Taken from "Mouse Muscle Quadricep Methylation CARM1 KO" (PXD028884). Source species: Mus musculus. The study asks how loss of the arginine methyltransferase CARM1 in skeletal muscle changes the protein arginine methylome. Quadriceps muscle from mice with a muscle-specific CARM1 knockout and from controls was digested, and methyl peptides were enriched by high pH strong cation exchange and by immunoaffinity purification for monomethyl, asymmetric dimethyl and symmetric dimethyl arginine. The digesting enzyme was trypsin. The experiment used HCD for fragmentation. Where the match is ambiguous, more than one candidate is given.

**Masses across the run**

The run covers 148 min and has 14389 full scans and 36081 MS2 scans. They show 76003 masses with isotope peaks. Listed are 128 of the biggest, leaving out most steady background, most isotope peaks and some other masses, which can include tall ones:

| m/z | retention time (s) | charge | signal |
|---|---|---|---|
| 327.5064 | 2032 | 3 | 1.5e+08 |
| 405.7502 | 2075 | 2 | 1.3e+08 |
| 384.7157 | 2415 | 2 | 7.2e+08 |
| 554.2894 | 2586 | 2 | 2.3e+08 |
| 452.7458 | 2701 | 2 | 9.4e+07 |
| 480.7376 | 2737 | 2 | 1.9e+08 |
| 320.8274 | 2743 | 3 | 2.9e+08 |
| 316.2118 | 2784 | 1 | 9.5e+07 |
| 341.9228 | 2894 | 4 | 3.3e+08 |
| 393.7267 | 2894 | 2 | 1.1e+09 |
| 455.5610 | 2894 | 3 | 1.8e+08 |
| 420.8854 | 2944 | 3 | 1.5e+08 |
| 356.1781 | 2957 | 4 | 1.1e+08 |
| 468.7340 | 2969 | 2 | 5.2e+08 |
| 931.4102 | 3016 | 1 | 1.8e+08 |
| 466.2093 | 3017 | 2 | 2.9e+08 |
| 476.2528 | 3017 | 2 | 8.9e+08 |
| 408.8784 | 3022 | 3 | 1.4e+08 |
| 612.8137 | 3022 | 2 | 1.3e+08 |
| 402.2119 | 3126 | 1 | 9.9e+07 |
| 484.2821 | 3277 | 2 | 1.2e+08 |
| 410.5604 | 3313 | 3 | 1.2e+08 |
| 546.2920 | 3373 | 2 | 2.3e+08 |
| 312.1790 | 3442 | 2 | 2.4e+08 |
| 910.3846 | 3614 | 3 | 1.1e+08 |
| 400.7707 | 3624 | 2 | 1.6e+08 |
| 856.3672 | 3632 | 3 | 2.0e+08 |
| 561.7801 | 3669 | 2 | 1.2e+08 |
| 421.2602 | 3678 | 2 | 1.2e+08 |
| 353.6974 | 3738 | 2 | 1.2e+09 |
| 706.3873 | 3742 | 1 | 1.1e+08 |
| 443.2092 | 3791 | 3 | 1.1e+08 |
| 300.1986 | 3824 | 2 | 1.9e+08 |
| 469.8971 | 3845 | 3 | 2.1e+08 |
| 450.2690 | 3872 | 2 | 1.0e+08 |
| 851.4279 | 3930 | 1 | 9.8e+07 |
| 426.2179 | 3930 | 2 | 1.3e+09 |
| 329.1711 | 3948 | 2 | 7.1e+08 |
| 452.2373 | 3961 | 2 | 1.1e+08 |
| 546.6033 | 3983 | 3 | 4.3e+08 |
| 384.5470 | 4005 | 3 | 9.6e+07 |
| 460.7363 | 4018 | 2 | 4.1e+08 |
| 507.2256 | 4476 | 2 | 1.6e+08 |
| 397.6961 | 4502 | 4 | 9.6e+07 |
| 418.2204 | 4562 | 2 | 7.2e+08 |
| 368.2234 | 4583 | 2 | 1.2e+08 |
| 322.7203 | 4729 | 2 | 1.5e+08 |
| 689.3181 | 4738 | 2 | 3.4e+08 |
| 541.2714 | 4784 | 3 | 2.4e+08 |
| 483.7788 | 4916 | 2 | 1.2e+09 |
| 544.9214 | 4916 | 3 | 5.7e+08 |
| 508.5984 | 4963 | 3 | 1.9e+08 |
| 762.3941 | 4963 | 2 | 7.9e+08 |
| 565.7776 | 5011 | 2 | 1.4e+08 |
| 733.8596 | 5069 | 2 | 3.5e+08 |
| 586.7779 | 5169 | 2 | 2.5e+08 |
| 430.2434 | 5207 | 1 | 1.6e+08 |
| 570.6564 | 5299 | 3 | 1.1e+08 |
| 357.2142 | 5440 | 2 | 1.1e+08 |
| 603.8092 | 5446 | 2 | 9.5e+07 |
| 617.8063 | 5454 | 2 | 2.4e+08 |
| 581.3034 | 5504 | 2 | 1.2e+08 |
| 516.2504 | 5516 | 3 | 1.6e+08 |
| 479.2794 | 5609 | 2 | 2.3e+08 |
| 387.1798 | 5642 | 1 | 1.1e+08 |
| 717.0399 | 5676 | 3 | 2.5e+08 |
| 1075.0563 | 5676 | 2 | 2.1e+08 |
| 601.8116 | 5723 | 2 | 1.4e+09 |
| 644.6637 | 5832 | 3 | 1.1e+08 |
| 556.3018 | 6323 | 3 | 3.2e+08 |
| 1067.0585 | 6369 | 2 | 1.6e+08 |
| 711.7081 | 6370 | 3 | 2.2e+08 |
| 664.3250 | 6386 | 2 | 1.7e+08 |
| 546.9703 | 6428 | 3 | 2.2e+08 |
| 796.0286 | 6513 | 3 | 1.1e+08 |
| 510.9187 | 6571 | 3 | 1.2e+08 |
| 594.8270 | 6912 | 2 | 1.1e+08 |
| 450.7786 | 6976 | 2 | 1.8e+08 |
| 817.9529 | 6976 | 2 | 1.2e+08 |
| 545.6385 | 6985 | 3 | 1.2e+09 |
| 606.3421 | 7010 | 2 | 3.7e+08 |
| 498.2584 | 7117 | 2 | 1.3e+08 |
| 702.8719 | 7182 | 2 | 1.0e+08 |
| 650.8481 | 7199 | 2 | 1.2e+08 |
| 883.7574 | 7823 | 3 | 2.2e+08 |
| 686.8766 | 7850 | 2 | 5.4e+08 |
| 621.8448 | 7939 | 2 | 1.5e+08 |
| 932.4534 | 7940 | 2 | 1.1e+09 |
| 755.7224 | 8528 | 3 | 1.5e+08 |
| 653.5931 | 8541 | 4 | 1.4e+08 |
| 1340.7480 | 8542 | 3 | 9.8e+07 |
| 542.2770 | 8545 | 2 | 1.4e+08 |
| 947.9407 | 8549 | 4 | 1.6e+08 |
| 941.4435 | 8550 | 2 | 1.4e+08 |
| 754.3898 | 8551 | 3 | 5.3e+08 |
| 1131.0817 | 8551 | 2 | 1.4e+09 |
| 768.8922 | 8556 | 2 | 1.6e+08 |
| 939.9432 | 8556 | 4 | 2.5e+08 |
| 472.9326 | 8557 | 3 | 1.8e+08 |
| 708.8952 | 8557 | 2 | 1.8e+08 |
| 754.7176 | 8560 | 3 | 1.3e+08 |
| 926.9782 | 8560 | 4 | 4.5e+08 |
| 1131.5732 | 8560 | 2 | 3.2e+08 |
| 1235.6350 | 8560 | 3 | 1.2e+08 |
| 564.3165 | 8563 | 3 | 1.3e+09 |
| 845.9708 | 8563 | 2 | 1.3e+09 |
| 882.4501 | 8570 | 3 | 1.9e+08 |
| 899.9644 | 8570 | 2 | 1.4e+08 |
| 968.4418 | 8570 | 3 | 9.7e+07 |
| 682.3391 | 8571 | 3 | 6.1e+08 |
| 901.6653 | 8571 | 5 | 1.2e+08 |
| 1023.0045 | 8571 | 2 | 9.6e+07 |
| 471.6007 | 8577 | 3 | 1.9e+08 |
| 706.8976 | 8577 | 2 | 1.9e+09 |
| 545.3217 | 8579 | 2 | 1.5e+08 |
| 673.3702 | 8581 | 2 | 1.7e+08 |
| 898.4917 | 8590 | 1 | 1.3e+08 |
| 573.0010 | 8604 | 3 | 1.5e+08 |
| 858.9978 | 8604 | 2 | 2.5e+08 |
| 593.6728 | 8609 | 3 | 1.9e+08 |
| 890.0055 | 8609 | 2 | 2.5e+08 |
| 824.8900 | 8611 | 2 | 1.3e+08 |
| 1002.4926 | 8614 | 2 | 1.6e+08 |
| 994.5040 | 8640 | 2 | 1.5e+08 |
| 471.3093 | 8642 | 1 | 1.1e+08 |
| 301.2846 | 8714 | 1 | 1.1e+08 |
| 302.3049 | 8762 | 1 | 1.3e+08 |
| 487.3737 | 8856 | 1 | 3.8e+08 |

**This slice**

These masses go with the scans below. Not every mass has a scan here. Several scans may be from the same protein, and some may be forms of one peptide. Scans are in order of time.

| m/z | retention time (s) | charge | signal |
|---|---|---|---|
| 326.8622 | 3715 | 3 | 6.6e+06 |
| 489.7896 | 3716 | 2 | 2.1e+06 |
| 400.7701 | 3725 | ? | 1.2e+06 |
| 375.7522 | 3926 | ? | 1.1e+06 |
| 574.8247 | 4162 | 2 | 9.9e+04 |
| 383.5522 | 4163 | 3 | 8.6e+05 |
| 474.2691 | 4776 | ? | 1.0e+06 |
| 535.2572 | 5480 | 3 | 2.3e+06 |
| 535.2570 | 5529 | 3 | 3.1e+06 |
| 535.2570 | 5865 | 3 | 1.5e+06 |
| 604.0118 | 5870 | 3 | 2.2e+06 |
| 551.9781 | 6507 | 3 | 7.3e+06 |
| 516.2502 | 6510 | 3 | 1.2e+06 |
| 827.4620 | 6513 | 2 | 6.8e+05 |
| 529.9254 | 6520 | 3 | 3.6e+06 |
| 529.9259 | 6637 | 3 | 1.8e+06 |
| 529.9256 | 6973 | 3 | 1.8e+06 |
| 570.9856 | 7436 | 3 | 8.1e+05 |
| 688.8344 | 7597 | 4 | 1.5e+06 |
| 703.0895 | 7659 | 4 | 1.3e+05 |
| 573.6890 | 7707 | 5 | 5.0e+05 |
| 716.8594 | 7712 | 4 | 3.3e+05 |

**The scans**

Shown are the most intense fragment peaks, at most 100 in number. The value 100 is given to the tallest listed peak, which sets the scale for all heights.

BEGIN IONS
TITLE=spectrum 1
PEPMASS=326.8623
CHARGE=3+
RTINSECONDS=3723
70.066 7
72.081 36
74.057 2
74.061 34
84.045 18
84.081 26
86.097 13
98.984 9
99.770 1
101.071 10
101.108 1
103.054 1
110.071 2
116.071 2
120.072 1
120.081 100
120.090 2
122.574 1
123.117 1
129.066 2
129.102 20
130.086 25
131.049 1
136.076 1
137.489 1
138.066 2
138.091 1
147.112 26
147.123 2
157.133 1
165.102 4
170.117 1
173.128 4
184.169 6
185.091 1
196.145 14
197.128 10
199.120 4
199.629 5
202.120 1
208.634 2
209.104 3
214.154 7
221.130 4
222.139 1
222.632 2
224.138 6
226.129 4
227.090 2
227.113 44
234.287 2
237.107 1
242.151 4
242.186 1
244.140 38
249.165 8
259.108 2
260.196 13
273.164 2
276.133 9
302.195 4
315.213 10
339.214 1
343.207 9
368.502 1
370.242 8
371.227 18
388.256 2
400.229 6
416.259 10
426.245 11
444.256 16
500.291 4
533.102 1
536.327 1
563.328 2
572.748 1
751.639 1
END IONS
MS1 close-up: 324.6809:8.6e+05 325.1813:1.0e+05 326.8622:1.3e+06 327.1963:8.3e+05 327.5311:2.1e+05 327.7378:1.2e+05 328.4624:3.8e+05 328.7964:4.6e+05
Ion assignments:
147.112 y1+
74.061 y1++
260.196 y2+
388.256 y3+
244.140 b2+
122.574 b2++
343.207 b3+
444.256 b4+
222.632 b4++
129.102 y1-H2O+
130.086 y1-NH3+
242.186 y2-H2O+
370.242 y3-H2O+
371.227 y3-NH3+
226.129 b2-H2O+
227.113 b2-NH3+
426.245 b4-H2O+
315.213 a3+
416.259 a4+
214.154 int(QL-CO)
242.151 int(QL)
276.133 int(FQ)
72.081 immonium V
84.045 immonium Q-NH3
84.081 immonium K-NH3
86.097 immonium L/I
101.071 immonium Q
101.108 immonium K
120.081 immonium F
Sequence: SRVTFQLK
Match confidence: almost certain
Source protein: Myosin-4 (Myh4, Q5SX39) (or a close relative)

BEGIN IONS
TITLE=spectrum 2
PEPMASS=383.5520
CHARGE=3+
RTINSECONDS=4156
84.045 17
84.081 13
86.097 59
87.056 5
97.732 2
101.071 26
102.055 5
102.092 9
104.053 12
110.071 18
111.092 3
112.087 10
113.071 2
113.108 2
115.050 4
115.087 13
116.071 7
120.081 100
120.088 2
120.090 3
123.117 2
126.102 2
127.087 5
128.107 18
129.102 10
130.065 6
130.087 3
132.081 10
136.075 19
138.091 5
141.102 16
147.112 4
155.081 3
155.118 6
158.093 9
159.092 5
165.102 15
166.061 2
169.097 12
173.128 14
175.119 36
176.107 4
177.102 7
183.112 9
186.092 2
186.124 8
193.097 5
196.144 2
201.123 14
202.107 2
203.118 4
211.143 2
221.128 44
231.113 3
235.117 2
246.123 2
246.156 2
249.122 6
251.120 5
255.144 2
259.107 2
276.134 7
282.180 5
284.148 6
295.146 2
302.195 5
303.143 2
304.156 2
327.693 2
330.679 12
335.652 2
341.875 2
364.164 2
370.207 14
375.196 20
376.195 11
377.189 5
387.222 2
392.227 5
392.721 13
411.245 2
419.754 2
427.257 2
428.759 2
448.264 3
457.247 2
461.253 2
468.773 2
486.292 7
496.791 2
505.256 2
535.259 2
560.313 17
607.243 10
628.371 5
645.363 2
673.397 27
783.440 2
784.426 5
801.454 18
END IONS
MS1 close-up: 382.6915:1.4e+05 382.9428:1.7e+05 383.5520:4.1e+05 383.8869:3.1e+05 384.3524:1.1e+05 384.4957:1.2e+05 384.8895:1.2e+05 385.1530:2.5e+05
Ion assignments:
175.119 y1+
304.156 y2+
375.196 y3+
560.313 y4+
673.397 y5+
801.454 y6+
201.123 b2+
158.093 y1-NH3+
783.440 y6-H2O+
784.426 y6-NH3+
392.227 y6-H2O++
392.721 y6-NH3++
183.112 b2-H2O+
173.128 a2+
221.128 int(TF-CO)
231.113 int(TF-H2O)
249.122 int(TF)
276.134 int(FQ)
84.045 immonium E-H2O
86.097 immonium L/I
101.071 immonium Q
102.055 immonium E
112.087 immonium R-NH3
120.081 immonium F
Sequence: VTFQLK[+57.0215]AER
Match confidence: highly likely
Source protein: Myosin-4 (Myh4, Q5SX39) (or a close relative)

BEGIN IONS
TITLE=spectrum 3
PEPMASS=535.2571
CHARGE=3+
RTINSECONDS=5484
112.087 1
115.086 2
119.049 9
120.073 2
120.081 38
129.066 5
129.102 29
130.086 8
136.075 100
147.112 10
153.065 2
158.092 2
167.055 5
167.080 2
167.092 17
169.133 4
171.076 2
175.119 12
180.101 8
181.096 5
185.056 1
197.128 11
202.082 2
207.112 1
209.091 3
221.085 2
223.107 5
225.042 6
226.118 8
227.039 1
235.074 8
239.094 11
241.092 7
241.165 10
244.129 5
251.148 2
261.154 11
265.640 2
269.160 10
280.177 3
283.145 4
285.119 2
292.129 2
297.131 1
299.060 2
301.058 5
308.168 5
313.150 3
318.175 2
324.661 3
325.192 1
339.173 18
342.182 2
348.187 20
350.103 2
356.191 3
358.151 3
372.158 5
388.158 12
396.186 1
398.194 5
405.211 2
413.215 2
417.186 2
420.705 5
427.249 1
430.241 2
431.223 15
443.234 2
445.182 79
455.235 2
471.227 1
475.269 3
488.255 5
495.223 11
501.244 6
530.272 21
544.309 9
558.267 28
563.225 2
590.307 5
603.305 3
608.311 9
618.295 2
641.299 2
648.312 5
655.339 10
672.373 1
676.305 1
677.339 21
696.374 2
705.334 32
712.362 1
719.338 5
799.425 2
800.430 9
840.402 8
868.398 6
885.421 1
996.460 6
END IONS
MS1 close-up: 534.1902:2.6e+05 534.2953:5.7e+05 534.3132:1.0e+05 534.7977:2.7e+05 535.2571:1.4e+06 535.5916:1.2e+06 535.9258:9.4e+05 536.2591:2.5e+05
Ion assignments:
147.112 y1+
261.154 y2+
348.187 y3+
495.223 y4+
608.311 y5+
677.339 y10++
445.182 b3+
558.267 b4+
705.334 b5+
868.398 b6+
996.460 b7+
129.102 y1-H2O+
130.086 y1-NH3+
244.129 y2-NH3+
431.223 y4-CH4SO+
544.309 y5-CH4SO+
719.338 y6-NH3+
223.107 a2+
417.186 a3+
530.272 a4+
840.402 a6+
202.082 int(SN)
235.074 int(M[+15.9949]S)
292.129 int(YQ)
358.151 int(YH[+57.0215])
405.211 int(YQI)
120.081 immonium F
136.075 immonium Y
Sequence: SYH[+57.0215]IFYQIM[+15.9949]SNK
Match confidence: about even
Not ruled out: [+57.0215]-SYHIFYQIM[+15.9949]SNK - less likely
Source protein: Myosin-4 (Myh4, Q5SX39) (or a close relative), if the peptide is right

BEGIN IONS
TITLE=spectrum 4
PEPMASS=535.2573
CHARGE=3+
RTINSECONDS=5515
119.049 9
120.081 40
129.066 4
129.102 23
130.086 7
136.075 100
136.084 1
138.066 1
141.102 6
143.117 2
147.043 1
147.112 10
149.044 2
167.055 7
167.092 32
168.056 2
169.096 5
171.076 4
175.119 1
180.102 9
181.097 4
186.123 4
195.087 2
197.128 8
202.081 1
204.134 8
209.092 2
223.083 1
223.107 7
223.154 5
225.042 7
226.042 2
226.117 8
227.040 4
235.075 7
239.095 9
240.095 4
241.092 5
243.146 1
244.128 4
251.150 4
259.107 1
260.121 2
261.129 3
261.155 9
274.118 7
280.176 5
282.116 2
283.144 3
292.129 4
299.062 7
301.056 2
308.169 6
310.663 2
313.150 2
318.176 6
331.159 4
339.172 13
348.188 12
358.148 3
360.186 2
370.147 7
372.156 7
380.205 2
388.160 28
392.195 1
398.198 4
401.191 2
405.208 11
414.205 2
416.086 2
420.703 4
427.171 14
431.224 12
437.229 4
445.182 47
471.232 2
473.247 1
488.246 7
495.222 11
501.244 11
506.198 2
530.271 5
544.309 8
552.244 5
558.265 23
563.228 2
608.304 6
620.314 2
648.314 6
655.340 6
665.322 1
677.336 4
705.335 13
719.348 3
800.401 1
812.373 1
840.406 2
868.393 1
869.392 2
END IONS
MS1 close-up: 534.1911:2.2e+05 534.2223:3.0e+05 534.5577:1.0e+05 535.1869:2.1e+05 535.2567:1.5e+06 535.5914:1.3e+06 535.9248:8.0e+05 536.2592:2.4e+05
Ion assignments:
147.112 y1+
261.155 y2+
348.188 y3+
495.222 y4+
608.304 y5+
677.336 y10++
445.182 b3+
558.265 b4+
705.335 b5+
868.393 b6+
129.102 y1-H2O+
130.086 y1-NH3+
243.146 y2-H2O+
244.128 y2-NH3+
331.159 y3-NH3+
431.224 y4-CH4SO+
544.309 y5-CH4SO+
719.348 y6-NH3+
427.171 b3-H2O+
223.107 a2+
530.271 a4+
840.406 a6+
202.081 int(SN)
235.075 int(M[+15.9949]S)
280.176 int(H[+57.0215]I-CO)
292.129 int(YQ)
308.169 int(H[+57.0215]I)
358.148 int(YH[+57.0215])
471.232 int(YH[+57.0215]I)
552.244 int(YQIM[+15.9949])
120.081 immonium F
136.075 immonium Y
Sequence: SYH[+57.0215]IFYQIM[+15.9949]SNK
Match confidence: about even
Not ruled out: [+57.0215]-SYHIFYQIM[+15.9949]SNK - less likely
Source protein: Myosin-4 (Myh4, Q5SX39) (or a close relative), if the peptide is right

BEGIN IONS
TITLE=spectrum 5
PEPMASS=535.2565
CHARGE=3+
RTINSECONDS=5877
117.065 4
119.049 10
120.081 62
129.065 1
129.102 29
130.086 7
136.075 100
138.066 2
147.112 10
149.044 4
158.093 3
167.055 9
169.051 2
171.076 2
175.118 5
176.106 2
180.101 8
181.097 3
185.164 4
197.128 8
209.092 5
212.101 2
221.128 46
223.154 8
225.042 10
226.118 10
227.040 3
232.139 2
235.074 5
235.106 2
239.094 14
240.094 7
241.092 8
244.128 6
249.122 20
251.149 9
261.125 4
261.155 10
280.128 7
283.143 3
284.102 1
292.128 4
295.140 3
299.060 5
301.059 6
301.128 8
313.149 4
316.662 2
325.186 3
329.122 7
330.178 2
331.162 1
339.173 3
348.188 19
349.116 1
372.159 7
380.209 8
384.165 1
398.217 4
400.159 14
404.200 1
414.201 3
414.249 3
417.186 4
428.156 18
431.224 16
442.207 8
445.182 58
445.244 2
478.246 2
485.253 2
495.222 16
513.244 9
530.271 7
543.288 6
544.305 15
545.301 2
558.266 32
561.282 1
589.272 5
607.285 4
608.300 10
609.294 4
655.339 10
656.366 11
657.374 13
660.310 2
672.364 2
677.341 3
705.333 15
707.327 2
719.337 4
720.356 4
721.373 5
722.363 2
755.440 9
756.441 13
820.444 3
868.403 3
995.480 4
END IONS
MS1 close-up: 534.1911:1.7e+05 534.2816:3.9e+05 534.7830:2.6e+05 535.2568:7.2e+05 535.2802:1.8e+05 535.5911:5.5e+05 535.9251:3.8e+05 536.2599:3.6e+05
Ion assignments:
147.112 y1+
261.155 y2+
348.188 y3+
495.222 y4+
608.300 y5+
445.182 b3+
558.266 b4+
705.333 b5+
868.403 b6+
129.102 y1-H2O+
130.086 y1-NH3+
244.128 y2-NH3+
330.178 y3-H2O+
331.162 y3-NH3+
431.224 y4-CH4SO+
544.305 y5-CH4SO+
672.364 y6-CH4SO+
719.337 y6-NH3+
117.065 a1+
280.128 a2+
417.186 a3+
530.271 a4+
677.341 a5+
223.154 int(HI-CO)
235.074 int(M[+15.9949]S)
251.149 int(HI)
261.125 int(IM[+15.9949])
292.128 int(YQ)
301.128 int(YH)
349.116 int(M[+15.9949]SN)
398.217 int(HIF)
561.282 int(YHIF)
120.081 immonium F
136.075 immonium Y
Sequence: [+57.0215]-SYHIFYQIM[+15.9949]SNK
Match confidence: about even
Not ruled out: SYH[+57.0215]IFYQIM[+15.9949]SNK - less likely
Source protein: Myosin-4 (Myh4, Q5SX39) (or a close relative), if the peptide is right

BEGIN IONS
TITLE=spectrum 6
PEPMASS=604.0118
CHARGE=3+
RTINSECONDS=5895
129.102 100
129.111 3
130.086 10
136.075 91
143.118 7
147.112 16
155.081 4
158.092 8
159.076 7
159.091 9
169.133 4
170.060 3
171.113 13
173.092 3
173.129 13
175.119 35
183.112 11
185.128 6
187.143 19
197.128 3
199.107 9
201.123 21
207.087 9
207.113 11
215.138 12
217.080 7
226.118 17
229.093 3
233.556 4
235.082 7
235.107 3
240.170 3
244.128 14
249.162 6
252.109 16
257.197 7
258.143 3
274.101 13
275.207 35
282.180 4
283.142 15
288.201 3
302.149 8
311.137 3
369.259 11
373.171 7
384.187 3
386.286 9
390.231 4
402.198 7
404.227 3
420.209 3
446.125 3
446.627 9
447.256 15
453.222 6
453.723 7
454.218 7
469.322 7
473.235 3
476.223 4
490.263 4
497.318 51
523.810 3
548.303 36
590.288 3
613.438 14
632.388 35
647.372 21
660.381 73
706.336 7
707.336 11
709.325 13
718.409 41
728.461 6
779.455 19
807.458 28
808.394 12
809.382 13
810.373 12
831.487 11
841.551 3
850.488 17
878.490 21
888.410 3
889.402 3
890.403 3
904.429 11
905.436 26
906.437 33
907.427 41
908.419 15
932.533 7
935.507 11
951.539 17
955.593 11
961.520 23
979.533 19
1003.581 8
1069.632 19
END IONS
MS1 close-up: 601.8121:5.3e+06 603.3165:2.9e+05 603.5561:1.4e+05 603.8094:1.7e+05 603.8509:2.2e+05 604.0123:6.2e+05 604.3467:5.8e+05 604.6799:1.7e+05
Ion assignments:
147.112 y1+
275.207 y2+
390.231 y3+
447.256 y4+
548.303 y5+
647.372 y6+
718.409 y7+
831.487 y8+
932.533 y9+
1003.581 y10+
369.259 b3+
497.318 b4+
249.162 b4++
660.381 b5+
807.458 b6+
404.227 b6++
878.490 b7+
979.533 b8+
490.263 b8++
129.102 y1-H2O+
130.086 y1-NH3+
257.197 y2-H2O+
961.520 b8-H2O+
129.111 a1+
469.322 a4+
632.388 a5+
779.455 a6+
850.488 a7+
951.539 a8+
258.143 int(VTG)
274.101 int(TGD)
373.171 int(VTGD)
402.198 int(TGDK)
136.075 immonium Y
Sequence: RVIQYFATIAVTGDKK
Match confidence: almost certain
Source protein: Myosin-4 (Myh4, Q5SX39) (or a close relative)

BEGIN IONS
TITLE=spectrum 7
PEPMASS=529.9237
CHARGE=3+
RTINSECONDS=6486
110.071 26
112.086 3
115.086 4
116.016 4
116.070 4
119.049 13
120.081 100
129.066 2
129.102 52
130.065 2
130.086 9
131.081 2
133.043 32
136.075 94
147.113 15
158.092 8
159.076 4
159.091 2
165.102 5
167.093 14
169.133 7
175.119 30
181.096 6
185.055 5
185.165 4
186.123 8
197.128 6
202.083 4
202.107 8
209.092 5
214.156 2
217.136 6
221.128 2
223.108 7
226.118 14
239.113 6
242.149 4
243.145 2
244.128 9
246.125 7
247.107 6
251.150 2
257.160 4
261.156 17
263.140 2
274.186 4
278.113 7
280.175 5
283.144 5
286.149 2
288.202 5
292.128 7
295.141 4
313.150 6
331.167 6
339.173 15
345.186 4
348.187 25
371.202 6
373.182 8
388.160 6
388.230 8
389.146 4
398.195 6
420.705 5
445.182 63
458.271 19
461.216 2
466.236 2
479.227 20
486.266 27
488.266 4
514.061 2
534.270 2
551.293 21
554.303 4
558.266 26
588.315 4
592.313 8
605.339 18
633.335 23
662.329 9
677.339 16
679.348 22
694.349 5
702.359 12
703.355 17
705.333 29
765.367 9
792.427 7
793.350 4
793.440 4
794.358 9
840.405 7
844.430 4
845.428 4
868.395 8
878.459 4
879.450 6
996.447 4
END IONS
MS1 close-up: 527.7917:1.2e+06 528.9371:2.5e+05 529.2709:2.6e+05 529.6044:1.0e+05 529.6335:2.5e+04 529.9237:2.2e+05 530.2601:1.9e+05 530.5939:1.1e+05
Ion assignments:
147.113 y1+
261.156 y2+
131.081 y2++
348.187 y3+
479.227 y4+
592.313 y5+
445.182 b3+
558.266 b4+
705.333 b5+
868.395 b6+
996.447 b7+
129.102 y1-H2O+
130.086 y1-NH3+
243.145 y2-H2O+
244.128 y2-NH3+
461.216 y4-H2O+
702.359 y6-H2O+
677.339 a5+
840.405 a6+
202.083 int(SN)
214.156 int(QI-CO)
242.149 int(QI)
251.150 int(HI)
292.128 int(YQ)
110.071 immonium H
120.081 immonium F
136.075 immonium Y
Sequence: [+57.0215]-SYHIFYQIMSNK
Match confidence: more likely than not
Not ruled out: SYH[+57.0215]IFYQIMSNK - less likely
Source protein: Myosin-4 (Myh4, Q5SX39) (or a close relative), if the peptide is right

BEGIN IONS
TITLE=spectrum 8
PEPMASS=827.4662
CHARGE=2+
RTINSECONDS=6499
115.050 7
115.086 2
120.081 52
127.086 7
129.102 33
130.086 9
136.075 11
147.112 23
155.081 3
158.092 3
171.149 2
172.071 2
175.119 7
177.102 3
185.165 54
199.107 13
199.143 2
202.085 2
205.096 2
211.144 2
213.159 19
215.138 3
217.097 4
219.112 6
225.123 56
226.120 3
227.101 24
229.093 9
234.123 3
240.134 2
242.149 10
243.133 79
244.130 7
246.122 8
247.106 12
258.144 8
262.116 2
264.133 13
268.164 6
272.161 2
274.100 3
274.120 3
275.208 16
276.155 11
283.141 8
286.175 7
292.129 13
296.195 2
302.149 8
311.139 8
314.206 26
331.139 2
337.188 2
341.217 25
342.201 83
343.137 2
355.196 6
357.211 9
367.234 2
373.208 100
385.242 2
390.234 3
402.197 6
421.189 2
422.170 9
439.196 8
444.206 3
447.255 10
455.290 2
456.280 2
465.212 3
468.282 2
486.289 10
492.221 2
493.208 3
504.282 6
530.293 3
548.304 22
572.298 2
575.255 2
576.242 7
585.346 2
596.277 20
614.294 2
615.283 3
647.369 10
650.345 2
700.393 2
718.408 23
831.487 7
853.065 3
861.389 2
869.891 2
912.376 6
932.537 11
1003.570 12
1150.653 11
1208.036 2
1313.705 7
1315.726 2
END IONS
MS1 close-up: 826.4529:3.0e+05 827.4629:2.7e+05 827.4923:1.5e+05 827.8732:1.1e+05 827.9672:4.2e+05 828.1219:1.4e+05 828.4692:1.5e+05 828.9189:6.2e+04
Compared with scan 6, the neutral mass is about 156.10 Da lighter. Recurring here: scan 6's y3+, y4+, y5+, y6+, y7+, y8+, y9+ and y10+. Shifted by that mass: scan 6's b3+ to 213.159 (b2+ here), b4+ to 341.217 (b3+ here), b5+ to 504.282 (b4+ here).
Ion assignments:
147.112 y1+
275.208 y2+
390.234 y3+
447.255 y4+
548.304 y5+
647.369 y6+
718.408 y7+
831.487 y8+
932.537 y9+
1003.570 y10+
1150.653 y11+
1313.705 y12+
213.159 b2+
341.217 b3+
504.282 b4+
129.102 y1-H2O+
130.086 y1-NH3+
373.208 y3-NH3+
530.293 y5-H2O+
700.393 y7-H2O+
185.165 a2+
240.134 int(VTG-H2O)
258.144 int(VTG)
268.164 int(ATI-H2O)
272.161 int(AVT)
274.100 int(TGD)
286.175 int(ATI)
357.211 int(ATIA)
385.242 int(TIAV)
402.197 int(TGDK)
439.196 int(QYF)
120.081 immonium F
136.075 immonium Y
Sequence: VIQYFATIAVTGDKK
Match confidence: almost certain
Source protein: Myosin-4 (Myh4, Q5SX39) (or a close relative)

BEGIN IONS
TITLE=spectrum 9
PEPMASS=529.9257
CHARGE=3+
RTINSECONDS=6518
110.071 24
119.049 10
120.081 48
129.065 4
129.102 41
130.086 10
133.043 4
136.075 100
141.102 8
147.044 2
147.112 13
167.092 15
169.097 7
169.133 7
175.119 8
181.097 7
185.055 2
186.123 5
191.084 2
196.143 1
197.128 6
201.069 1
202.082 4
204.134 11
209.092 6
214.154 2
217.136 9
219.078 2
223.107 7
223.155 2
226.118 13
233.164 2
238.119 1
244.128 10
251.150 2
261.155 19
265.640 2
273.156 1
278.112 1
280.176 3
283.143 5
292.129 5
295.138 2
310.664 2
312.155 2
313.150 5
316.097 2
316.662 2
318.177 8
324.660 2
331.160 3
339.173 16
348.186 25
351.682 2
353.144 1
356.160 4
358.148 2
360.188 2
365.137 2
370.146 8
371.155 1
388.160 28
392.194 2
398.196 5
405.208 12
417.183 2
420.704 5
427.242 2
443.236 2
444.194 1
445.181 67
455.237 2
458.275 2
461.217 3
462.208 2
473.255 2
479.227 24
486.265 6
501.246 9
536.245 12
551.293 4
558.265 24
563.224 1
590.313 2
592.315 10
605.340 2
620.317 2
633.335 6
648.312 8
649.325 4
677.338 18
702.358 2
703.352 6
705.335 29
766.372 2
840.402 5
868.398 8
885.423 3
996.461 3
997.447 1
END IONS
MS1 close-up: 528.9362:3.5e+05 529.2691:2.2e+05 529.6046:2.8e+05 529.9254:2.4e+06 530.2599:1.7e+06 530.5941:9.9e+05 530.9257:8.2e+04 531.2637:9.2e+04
Ion assignments:
147.112 y1+
261.155 y2+
348.186 y3+
479.227 y4+
592.315 y5+
445.181 b3+
558.265 b4+
705.335 b5+
868.398 b6+
996.461 b7+
129.102 y1-H2O+
130.086 y1-NH3+
244.128 y2-NH3+
331.160 y3-NH3+
461.217 y4-H2O+
702.358 y6-H2O+
351.682 y6-H2O++
417.183 a3+
677.338 a5+
840.402 a6+
191.084 int(MS-CO)
201.069 int(MS-H2O)
202.082 int(SN)
219.078 int(MS)
223.155 int(HI-CO)
251.150 int(HI)
292.129 int(YQ)
110.071 immonium H
120.081 immonium F
136.075 immonium Y
Sequence: [+57.0215]-SYHIFYQIMSNK
Match confidence: more likely than not
Not ruled out: SYH[+57.0215]IFYQIMSNK - less likely
Source protein: Myosin-4 (Myh4, Q5SX39) (or a close relative), if the peptide is right

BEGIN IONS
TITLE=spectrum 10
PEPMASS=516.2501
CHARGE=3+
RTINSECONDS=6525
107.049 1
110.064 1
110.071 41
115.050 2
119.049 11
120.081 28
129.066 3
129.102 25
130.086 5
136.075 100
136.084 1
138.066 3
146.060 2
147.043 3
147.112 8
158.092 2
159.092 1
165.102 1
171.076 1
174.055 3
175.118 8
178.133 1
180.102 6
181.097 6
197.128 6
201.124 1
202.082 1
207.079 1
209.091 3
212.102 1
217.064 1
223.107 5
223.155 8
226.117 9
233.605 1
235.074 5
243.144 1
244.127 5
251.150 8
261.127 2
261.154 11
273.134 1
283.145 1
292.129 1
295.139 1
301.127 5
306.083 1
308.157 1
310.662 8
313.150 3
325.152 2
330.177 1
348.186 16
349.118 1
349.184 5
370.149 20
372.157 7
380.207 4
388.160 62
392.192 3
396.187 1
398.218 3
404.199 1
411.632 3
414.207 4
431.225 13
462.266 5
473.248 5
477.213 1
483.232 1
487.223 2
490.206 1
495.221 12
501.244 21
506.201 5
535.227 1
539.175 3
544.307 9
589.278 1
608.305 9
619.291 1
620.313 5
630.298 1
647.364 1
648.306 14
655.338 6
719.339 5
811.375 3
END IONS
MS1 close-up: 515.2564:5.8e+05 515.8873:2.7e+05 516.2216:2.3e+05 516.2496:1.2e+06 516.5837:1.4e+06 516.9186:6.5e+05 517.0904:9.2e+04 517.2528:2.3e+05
Ion assignments:
147.112 y1+
261.154 y2+
348.186 y3+
495.221 y4+
608.305 y5+
388.160 b3+
501.244 b4+
648.306 b5+
811.375 b6+
129.102 y1-H2O+
130.086 y1-NH3+
243.144 y2-H2O+
244.127 y2-NH3+
330.177 y3-H2O+
431.225 y4-CH4SO+
477.213 y4-H2O+
544.307 y5-CH4SO+
719.339 y6-NH3+
370.149 b3-H2O+
483.232 b4-H2O+
630.298 b5-H2O+
223.107 a2+
473.248 a4+
620.313 a5+
202.082 int(SN)
207.079 int(M[+15.9949]S-CO)
217.064 int(M[+15.9949]S-H2O)
223.155 int(HI-CO)
235.074 int(M[+15.9949]S)
251.150 int(HI)
261.127 int(IM[+15.9949])
273.134 int(YH-CO)
292.129 int(YQ)
301.127 int(YH)
349.118 int(M[+15.9949]SN)
398.218 int(HIF)
110.071 immonium H
120.081 immonium F
136.075 immonium Y
Sequence: SYHIFYQIM[+15.9949]SNK
Match confidence: almost certain
Source protein: Myosin-4 (Myh4, Q5SX39) (or a close relative)

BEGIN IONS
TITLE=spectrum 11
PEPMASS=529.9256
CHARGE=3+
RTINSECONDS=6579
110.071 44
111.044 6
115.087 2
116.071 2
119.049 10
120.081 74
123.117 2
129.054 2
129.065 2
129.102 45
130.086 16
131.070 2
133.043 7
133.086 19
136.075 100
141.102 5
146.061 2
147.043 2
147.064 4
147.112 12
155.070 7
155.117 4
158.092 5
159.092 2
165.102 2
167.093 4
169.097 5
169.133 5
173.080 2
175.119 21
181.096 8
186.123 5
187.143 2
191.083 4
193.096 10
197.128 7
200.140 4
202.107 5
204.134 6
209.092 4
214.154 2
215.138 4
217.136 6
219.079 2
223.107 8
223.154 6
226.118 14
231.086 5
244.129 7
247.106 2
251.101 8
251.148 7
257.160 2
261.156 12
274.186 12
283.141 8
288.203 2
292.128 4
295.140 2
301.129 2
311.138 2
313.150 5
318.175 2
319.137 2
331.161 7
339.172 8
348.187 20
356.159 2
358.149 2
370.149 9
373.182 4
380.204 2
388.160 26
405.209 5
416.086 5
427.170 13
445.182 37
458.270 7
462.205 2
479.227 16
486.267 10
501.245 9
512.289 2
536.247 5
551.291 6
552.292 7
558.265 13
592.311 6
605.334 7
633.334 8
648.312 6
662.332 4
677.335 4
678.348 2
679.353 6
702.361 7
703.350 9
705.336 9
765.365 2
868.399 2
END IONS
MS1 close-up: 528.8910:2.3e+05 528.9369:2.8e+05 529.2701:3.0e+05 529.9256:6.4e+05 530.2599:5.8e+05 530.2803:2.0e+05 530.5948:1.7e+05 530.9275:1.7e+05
Ion assignments:
147.112 y1+
261.156 y2+
348.187 y3+
479.227 y4+
592.311 y5+
251.101 b2+
445.182 b3+
558.265 b4+
705.336 b5+
868.399 b6+
129.102 y1-H2O+
130.086 y1-NH3+
244.129 y2-NH3+
331.161 y3-NH3+
462.205 y4-NH3+
702.361 y6-H2O+
427.170 b3-H2O+
223.107 a2+
677.335 a5+
191.083 int(MS-CO)
219.079 int(MS)
283.141 int(FY-CO)
292.128 int(YQ)
311.138 int(FY)
358.149 int(YH[+57.0215])
110.071 immonium H
120.081 immonium F
136.075 immonium Y
Sequence: SYH[+57.0215]IFYQIMSNK
Match confidence: about even
Not ruled out: [+57.0215]-SYHIFYQIMSNK - less likely
Source protein: Myosin-4 (Myh4, Q5SX39) (or a close relative), if the peptide is right

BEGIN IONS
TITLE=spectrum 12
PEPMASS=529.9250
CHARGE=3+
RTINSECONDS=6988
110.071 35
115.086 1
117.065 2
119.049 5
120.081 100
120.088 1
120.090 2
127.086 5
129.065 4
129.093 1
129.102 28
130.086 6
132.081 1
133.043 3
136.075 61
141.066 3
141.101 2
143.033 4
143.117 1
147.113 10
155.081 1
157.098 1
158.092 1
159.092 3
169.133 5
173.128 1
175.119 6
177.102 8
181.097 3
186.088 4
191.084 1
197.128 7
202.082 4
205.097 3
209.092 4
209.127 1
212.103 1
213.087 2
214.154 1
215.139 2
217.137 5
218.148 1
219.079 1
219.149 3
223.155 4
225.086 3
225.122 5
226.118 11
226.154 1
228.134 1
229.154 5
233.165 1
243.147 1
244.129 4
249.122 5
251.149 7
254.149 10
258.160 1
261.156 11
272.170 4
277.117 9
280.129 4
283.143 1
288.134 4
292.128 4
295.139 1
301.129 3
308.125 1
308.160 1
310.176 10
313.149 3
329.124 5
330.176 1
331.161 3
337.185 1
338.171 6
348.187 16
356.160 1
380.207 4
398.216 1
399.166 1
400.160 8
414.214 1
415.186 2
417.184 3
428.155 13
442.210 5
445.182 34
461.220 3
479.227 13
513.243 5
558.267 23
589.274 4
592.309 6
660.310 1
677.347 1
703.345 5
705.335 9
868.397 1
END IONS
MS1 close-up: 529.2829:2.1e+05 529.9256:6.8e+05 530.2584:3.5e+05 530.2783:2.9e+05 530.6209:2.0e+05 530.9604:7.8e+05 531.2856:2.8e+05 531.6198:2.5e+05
Relative to scan 10, this peptide measures about 41.02 Da heavier. The peaks in common include that scan's y1+, y2+ and y3+.
Ion assignments:
147.113 y1+
261.156 y2+
348.187 y3+
479.227 y4+
592.309 y5+
308.125 b2+
445.182 b3+
558.267 b4+
705.335 b5+
868.397 b6+
129.102 y1-H2O+
130.086 y1-NH3+
243.147 y2-H2O+
244.129 y2-NH3+
330.176 y3-H2O+
331.161 y3-NH3+
461.220 y4-H2O+
703.345 y6-NH3+
117.065 a1+
280.129 a2+
417.184 a3+
191.084 int(MS-CO)
202.082 int(SN)
219.079 int(MS)
223.155 int(HI-CO)
251.149 int(HI)
292.128 int(YQ)
301.129 int(YH)
398.216 int(HIF)
414.214 int(YHI)
110.071 immonium H
120.081 immonium F
136.075 immonium Y
Sequence: [+57.0215]-SYHIFYQIMSNK
Match confidence: more likely than not
Not ruled out: SYH[+57.0215]IFYQIMSNK - less likely
Source protein: Myosin-4 (Myh4, Q5SX39) (or a close relative), if the peptide is right

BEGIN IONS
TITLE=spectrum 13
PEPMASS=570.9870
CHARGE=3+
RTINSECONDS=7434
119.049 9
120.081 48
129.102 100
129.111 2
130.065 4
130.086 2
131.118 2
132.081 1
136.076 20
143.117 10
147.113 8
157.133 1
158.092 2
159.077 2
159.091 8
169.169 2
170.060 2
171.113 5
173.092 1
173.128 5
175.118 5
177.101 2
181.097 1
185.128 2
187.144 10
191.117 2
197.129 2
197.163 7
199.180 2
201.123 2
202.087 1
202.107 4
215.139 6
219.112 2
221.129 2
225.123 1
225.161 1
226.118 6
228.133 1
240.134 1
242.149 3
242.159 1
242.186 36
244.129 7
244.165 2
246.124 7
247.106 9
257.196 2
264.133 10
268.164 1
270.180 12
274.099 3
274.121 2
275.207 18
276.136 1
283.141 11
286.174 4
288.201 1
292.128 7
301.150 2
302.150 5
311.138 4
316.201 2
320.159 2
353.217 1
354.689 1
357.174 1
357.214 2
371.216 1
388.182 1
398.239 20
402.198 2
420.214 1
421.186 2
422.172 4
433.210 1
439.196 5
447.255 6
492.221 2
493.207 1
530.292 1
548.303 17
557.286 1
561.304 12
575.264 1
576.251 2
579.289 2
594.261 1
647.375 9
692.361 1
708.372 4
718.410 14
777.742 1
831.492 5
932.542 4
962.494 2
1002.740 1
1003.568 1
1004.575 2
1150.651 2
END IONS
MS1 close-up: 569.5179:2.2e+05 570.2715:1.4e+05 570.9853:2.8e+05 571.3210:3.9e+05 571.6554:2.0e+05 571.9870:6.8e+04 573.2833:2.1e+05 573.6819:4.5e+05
Relative to scan 8, this peptide measures about 57.02 Da heavier. Shared peaks include scan 8's y4+, y5+, y6+, y7+, y8+, y9+, y10+ and y11+. Shifted by that mass: that scan's b2+ to 270.180, b3+ to 398.239, b4+ to 561.304.
Ion assignments:
147.113 y1+
275.207 y2+
447.255 y4+
548.303 y5+
647.375 y6+
718.410 y7+
831.492 y8+
932.542 y9+
1003.568 y10+
1150.651 y11+
270.180 b2+
398.239 b3+
561.304 b4+
708.372 b5+
130.086 y1-NH3+
257.196 y2-H2O+
530.292 y5-H2O+
129.102 a1+
242.186 a2+
143.117 int(AV-CO)
157.133 int(IA-CO)
159.077 int(TG)
171.113 int(AV)
173.092 int(AT)
173.128 int(VT-CO)
185.128 int(IA)
187.144 int(TI-CO)
191.117 int(FA-CO)
197.129 int(TI-H2O)
201.123 int(VT)
215.139 int(TI)
219.112 int(FA)
242.149 int(IQ)
244.129 int(DK)
264.133 int(QY-CO)
268.164 int(ATI-H2O)
286.174 int(ATI)
292.128 int(QY)
301.150 int(GDK)
302.150 int(FAT-H2O)
311.138 int(YF)
320.159 int(FAT)
357.214 int(ATIA)
402.198 int(TGDK)
439.196 int(QYF)
120.081 immonium F
136.076 immonium Y
Sequence: [+57.0215]-VIQYFATIAVTGDKK
Match confidence: more likely than not
Source protein: Myosin-4 (Myh4, Q5SX39) (or a close relative), if the peptide is right

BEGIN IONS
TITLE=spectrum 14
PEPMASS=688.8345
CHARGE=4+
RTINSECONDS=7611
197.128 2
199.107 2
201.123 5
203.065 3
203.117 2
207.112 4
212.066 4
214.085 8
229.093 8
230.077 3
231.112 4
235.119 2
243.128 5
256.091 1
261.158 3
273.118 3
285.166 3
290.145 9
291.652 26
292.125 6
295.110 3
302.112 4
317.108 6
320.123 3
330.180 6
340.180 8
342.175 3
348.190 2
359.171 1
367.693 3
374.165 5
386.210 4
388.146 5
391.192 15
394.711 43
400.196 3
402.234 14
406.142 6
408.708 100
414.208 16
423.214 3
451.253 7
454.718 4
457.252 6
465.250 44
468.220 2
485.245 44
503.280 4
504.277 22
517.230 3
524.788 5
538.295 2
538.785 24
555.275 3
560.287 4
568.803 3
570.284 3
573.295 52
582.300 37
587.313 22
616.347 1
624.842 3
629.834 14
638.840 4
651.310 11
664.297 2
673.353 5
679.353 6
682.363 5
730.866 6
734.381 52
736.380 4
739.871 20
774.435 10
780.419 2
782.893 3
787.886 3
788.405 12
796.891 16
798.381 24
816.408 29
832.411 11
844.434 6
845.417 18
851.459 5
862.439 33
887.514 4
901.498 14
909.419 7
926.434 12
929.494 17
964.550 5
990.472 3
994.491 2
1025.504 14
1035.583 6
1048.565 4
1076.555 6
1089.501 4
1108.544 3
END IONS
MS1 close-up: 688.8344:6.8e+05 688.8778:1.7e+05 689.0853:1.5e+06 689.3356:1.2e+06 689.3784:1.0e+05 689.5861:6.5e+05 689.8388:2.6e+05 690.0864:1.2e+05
Ion assignments:
290.145 y2+
391.192 y3+
504.277 y4+
651.310 y5+
798.381 y6+
926.434 y7+
1089.501 y8+
285.166 b2+
414.208 b3+
485.245 b4+
243.128 b4++
582.300 b5+
291.652 b5++
679.353 b6+
340.180 b6++
816.408 b7+
408.708 b7++
929.494 b8+
465.250 b8++
1076.555 b9+
538.785 b9++
638.840 b11++
682.363 b12++
739.871 b13++
796.891 b14++
832.411 b15++
555.275 b15+++
273.118 y2-NH3+
374.165 y3-NH3+
587.313 y5-CH4SO+
734.381 y6-CH4SO+
862.439 y7-CH4SO+
909.419 y7-NH3+
454.718 y7-H2O++
1025.504 y8-CH4SO+
468.220 b4-NH3+
400.196 b7-NH3++
573.295 b10-H2O++
629.834 b11-H2O++
673.353 b12-H2O++
730.866 b13-H2O++
787.886 b14-H2O++
386.210 a3+
457.252 a4+
901.498 a8+
1048.565 a9+
201.123 int(SI)
203.065 int(SD)
230.077 int(DN)
235.119 int(PH)
261.158 int(IF)
295.110 int(FM[+15.9949])
317.108 int(SDN)
330.180 int(IFS-H2O)
348.190 int(IFS)
388.146 int(SDNA)
Sequence: RQEAPPHIFSISDNAYQFM[+15.9949]LTDR
Match confidence: almost certain
Source protein: Myosin-4 (Myh4, Q5SX39) (or a close relative)

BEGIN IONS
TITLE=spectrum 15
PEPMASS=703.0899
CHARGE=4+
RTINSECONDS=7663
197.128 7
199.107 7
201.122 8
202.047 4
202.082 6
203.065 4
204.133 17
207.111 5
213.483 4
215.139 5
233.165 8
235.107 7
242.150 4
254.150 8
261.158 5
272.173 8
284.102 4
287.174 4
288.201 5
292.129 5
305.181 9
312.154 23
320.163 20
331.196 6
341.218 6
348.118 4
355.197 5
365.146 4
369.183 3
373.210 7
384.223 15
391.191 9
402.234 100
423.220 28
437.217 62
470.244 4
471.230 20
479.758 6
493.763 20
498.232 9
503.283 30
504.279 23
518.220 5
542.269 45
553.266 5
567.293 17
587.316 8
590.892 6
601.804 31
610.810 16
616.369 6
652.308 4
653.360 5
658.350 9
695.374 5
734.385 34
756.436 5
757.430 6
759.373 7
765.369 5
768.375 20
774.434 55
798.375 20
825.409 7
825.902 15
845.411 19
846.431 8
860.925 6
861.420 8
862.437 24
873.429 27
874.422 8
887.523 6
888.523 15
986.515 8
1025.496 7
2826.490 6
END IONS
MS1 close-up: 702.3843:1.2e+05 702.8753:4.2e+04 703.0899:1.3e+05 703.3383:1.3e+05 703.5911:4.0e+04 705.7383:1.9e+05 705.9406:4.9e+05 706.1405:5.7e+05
Relative to scan 14, this peptide measures about 57.02 Da heavier. Recurring here: scan 14's y3+, y4+ and y6+. Moved by the same mass, divided by the ion's charge: scan 14's b3+ to 471.230, b4+ to 542.269, b5++ to 320.163, b7+ to 873.429, b7++ to 437.217.
Ion assignments:
391.191 y3+
504.279 y4+
798.375 y6+
471.230 b3+
542.269 b4+
320.163 b5++
873.429 b7+
437.217 b7++
986.515 b8+
493.763 b8++
567.293 b9++
610.810 b10++
768.375 b13++
825.409 b14++
860.925 b15++
587.316 y5-CH4SO+
734.385 y6-CH4SO+
862.437 y7-CH4SO+
1025.496 y8-CH4SO+
601.804 b10-H2O++
658.350 b11-H2O++
759.373 b13-H2O++
861.420 b15++ M+1
Sequence: [+57.0215]-RQEAPPHIFSISDNAYQFM[+15.9949]LTDR
Match confidence: about even
Not ruled out: RQE[+57.0215]APPHIFSISDNAYQFM[+15.9949]LTDR - less likely
Source protein: Myosin-4 (Myh4, Q5SX39) (or a close relative), if the peptide is right

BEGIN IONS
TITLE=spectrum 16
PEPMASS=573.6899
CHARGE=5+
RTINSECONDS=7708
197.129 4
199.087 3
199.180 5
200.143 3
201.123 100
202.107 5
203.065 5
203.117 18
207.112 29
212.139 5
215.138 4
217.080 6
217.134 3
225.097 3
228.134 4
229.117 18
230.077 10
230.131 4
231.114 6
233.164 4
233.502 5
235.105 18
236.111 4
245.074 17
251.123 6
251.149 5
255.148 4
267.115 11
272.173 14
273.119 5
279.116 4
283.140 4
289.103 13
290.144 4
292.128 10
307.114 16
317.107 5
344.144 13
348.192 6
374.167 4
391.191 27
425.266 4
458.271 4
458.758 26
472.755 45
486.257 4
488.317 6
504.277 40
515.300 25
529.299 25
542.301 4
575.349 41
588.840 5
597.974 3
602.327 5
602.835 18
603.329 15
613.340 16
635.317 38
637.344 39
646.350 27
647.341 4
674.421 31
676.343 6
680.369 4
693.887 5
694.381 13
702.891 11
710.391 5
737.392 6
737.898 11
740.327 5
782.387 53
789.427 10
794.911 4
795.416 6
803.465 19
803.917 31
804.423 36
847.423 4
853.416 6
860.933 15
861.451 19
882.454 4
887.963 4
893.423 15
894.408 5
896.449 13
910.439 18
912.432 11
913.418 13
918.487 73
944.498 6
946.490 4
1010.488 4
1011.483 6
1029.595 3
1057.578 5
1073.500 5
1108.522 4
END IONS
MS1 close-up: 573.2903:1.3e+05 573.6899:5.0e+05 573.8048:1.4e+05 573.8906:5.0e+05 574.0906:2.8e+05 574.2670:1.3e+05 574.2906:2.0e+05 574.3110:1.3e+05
Compared with scan 14, the neutral mass is about 112.10 Da heavier. Recurring here: scan 14's y2+, y3+ and y4+.
Ion assignments:
290.144 y2+
391.191 y3+
504.277 y4+
635.317 y5+
782.387 y6+
910.439 y7+
1073.500 y8+
542.301 b4+
613.340 b5+
710.391 b6+
944.498 b8+
472.755 b8++
1057.578 b9+
529.299 b9++
602.835 b10++
646.350 b11++
702.891 b12++
803.917 b14++
860.933 b15++
896.449 b16++
597.974 b16+++
273.119 y2-NH3+
374.167 y3-NH3+
893.423 y7-NH3+
789.427 b7-H2O+
637.344 b11-H2O++
693.887 b12-H2O++
694.381 b12-NH3++
737.392 b13-H2O++
737.898 b13-NH3++
794.911 b14-H2O++
795.416 b14-NH3++
1029.595 a9+
197.129 int(LT-H2O)
201.123 int(SI)
203.065 int(SD)
207.112 int(FS-CO)
215.138 int(LT)
217.080 int(TD)
230.077 int(DN)
235.105 int(FS)
251.149 int(HI)
279.116 int(FM)
292.128 int(YQ)
317.107 int(SDN)
348.192 int(IFS)
804.423 b14++ M+1
Sequence: KRQEAPPHIFSISDNAYQFMLTDR
Match confidence: almost certain
Source protein: Myosin-4 (Myh4, Q5SX39) (or a close relative)

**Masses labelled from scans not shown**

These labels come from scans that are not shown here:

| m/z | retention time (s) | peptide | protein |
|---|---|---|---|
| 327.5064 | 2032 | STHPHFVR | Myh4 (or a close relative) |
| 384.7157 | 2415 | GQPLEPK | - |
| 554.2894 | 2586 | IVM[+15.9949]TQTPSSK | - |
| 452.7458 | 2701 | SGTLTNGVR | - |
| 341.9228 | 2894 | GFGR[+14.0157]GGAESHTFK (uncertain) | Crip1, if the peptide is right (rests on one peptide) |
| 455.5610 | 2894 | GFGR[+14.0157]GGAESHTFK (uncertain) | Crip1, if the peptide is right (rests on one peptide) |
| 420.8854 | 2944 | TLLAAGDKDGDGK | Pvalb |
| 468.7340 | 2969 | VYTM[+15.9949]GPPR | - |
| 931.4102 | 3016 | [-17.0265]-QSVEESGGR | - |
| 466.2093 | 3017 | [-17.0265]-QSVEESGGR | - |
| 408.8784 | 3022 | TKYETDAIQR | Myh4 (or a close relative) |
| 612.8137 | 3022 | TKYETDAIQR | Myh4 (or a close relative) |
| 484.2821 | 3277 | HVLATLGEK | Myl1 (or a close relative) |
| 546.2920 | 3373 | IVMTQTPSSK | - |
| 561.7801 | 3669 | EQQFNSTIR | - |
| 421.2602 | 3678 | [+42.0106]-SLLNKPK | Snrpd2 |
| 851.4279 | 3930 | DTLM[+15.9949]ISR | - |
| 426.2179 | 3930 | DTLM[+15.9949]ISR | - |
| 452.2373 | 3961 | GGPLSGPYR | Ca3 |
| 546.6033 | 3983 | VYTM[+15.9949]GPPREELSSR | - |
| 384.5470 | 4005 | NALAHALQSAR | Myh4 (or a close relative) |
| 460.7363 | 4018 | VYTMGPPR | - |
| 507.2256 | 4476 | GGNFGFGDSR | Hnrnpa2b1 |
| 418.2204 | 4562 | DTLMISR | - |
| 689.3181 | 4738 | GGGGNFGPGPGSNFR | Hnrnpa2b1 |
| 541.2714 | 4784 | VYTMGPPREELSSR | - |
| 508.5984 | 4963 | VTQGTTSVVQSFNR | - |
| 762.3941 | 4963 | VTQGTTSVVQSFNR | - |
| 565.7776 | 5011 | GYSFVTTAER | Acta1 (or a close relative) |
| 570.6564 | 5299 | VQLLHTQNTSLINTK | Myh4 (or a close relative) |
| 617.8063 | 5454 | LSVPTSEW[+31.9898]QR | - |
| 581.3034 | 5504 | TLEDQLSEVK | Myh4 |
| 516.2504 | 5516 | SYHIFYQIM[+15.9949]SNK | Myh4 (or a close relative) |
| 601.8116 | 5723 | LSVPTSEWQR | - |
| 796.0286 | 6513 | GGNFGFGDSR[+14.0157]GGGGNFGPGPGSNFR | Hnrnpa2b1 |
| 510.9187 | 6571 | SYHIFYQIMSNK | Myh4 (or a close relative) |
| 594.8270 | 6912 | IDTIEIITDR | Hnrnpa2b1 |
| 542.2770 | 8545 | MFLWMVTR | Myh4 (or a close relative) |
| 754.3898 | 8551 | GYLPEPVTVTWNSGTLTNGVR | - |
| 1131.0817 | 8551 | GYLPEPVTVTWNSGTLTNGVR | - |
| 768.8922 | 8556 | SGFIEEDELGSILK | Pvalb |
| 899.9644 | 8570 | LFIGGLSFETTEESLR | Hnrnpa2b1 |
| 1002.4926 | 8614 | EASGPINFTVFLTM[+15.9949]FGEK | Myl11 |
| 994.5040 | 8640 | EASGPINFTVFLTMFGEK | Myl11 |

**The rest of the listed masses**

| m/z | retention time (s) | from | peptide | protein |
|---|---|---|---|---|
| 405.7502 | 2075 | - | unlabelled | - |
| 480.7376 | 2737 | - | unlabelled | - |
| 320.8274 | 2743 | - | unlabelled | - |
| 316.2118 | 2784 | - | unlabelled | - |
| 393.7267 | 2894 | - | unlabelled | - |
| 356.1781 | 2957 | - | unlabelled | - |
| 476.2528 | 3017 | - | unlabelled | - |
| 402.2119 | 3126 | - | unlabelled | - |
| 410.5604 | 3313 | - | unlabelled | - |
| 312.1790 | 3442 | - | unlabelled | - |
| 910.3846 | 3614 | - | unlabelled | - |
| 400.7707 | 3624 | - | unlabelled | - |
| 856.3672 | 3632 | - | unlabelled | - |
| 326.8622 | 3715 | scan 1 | SRVTFQLK | Myh4 (or a close relative) |
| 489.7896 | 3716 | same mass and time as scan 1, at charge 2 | SRVTFQLK | Myh4 (or a close relative) |
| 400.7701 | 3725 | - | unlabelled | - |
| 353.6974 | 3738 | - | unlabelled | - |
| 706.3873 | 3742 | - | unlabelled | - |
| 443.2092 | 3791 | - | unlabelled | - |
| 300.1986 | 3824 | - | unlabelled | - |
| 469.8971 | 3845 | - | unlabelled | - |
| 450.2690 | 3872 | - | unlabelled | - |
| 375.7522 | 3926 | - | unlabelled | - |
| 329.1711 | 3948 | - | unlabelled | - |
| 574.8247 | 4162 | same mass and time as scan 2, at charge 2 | VTFQLK[+57.0215]AER | Myh4 (or a close relative) |
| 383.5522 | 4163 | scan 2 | VTFQLK[+57.0215]AER | Myh4 (or a close relative) |
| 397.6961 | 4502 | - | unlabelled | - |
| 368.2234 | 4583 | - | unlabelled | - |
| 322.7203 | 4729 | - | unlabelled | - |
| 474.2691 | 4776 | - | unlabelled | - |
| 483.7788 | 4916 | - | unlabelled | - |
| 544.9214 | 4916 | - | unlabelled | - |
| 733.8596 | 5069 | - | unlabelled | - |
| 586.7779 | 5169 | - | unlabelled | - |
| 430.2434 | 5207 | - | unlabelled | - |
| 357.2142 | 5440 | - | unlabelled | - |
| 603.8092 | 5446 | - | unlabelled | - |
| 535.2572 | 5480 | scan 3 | SYH[+57.0215]IFYQIM[+15.9949]SNK (only a guess) | Myh4 (or a close relative), if the peptide is right |
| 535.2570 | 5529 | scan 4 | SYH[+57.0215]IFYQIM[+15.9949]SNK (only a guess) | Myh4 (or a close relative), if the peptide is right |
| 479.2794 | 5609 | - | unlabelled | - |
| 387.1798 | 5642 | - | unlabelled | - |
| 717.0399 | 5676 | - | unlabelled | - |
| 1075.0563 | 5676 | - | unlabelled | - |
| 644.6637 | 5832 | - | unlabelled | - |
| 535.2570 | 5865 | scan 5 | [+57.0215]-SYHIFYQIM[+15.9949]SNK (uncertain) | Myh4 (or a close relative), if the peptide is right |
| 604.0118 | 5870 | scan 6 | RVIQYFATIAVTGDKK | Myh4 (or a close relative) |
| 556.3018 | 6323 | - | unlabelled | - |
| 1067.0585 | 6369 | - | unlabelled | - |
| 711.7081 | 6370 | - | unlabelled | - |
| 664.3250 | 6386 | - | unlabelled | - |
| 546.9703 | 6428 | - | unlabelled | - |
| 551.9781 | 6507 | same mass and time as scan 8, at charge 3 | VIQYFATIAVTGDKK | Myh4 (or a close relative) |
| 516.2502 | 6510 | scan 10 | SYHIFYQIM[+15.9949]SNK | Myh4 (or a close relative) |
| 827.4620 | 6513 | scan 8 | VIQYFATIAVTGDKK | Myh4 (or a close relative) |
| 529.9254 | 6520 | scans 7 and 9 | [+57.0215]-SYHIFYQIMSNK (uncertain) | Myh4 (or a close relative), if the peptide is right |
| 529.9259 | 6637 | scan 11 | SYH[+57.0215]IFYQIMSNK (only a guess) | Myh4 (or a close relative), if the peptide is right |
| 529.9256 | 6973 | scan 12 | [+57.0215]-SYHIFYQIMSNK (uncertain) | Myh4 (or a close relative), if the peptide is right |
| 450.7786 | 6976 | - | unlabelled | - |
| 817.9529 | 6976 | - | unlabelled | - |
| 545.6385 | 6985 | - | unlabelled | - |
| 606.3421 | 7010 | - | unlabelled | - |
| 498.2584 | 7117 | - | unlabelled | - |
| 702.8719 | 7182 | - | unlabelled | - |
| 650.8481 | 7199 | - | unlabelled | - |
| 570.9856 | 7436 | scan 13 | [+57.0215]-VIQYFATIAVTGDKK (uncertain) | Myh4 (or a close relative), if the peptide is right |
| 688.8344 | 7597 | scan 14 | RQEAPPHIFSISDNAYQFM[+15.9949]LTDR | Myh4 (or a close relative) |
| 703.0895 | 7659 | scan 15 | [+57.0215]-RQEAPPHIFSISDNAYQFM[+15.9949]LTDR (uncertain) | Myh4 (or a close relative), if the peptide is right |
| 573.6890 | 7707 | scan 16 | KRQEAPPHIFSISDNAYQFMLTDR | Myh4 (or a close relative) |
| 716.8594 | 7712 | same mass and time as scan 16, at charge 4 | KRQEAPPHIFSISDNAYQFMLTDR | Myh4 (or a close relative) |
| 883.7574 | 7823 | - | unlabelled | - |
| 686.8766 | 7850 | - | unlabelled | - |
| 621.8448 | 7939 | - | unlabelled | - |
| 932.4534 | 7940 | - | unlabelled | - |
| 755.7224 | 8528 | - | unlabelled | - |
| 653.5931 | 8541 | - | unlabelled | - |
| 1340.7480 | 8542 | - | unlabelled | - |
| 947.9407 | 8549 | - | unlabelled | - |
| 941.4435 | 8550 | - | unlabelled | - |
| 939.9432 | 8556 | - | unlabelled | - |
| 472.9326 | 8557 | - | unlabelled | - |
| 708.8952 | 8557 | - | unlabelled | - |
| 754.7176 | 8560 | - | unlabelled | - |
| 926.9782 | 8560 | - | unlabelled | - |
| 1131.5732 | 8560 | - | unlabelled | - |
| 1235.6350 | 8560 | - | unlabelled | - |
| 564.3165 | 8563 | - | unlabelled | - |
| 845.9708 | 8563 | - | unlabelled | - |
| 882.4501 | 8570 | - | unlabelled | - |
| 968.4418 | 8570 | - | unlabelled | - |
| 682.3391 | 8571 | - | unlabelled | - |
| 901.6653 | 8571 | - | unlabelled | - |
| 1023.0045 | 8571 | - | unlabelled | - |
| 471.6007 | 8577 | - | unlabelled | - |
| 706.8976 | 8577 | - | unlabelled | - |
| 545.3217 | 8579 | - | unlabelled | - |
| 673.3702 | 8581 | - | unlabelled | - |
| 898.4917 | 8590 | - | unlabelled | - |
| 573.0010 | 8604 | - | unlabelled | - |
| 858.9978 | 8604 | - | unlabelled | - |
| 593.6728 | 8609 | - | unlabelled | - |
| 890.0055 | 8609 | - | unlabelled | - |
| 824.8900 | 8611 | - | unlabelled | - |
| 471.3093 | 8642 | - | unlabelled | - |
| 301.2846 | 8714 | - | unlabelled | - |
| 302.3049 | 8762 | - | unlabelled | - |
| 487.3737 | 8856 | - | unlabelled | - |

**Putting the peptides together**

- Scans 1, 2, 6, 8, 10, 14 and 16: 7 peptides of Myosin-4 (Myh4, Q5SX39). These scans cover residues 147-170, 191-206 and 274-296 of its 1939 residues. Each could also come from a close relative. Scans 3, 4, 5, 7, 9, 11, 12, 13 and 15 may belong here too.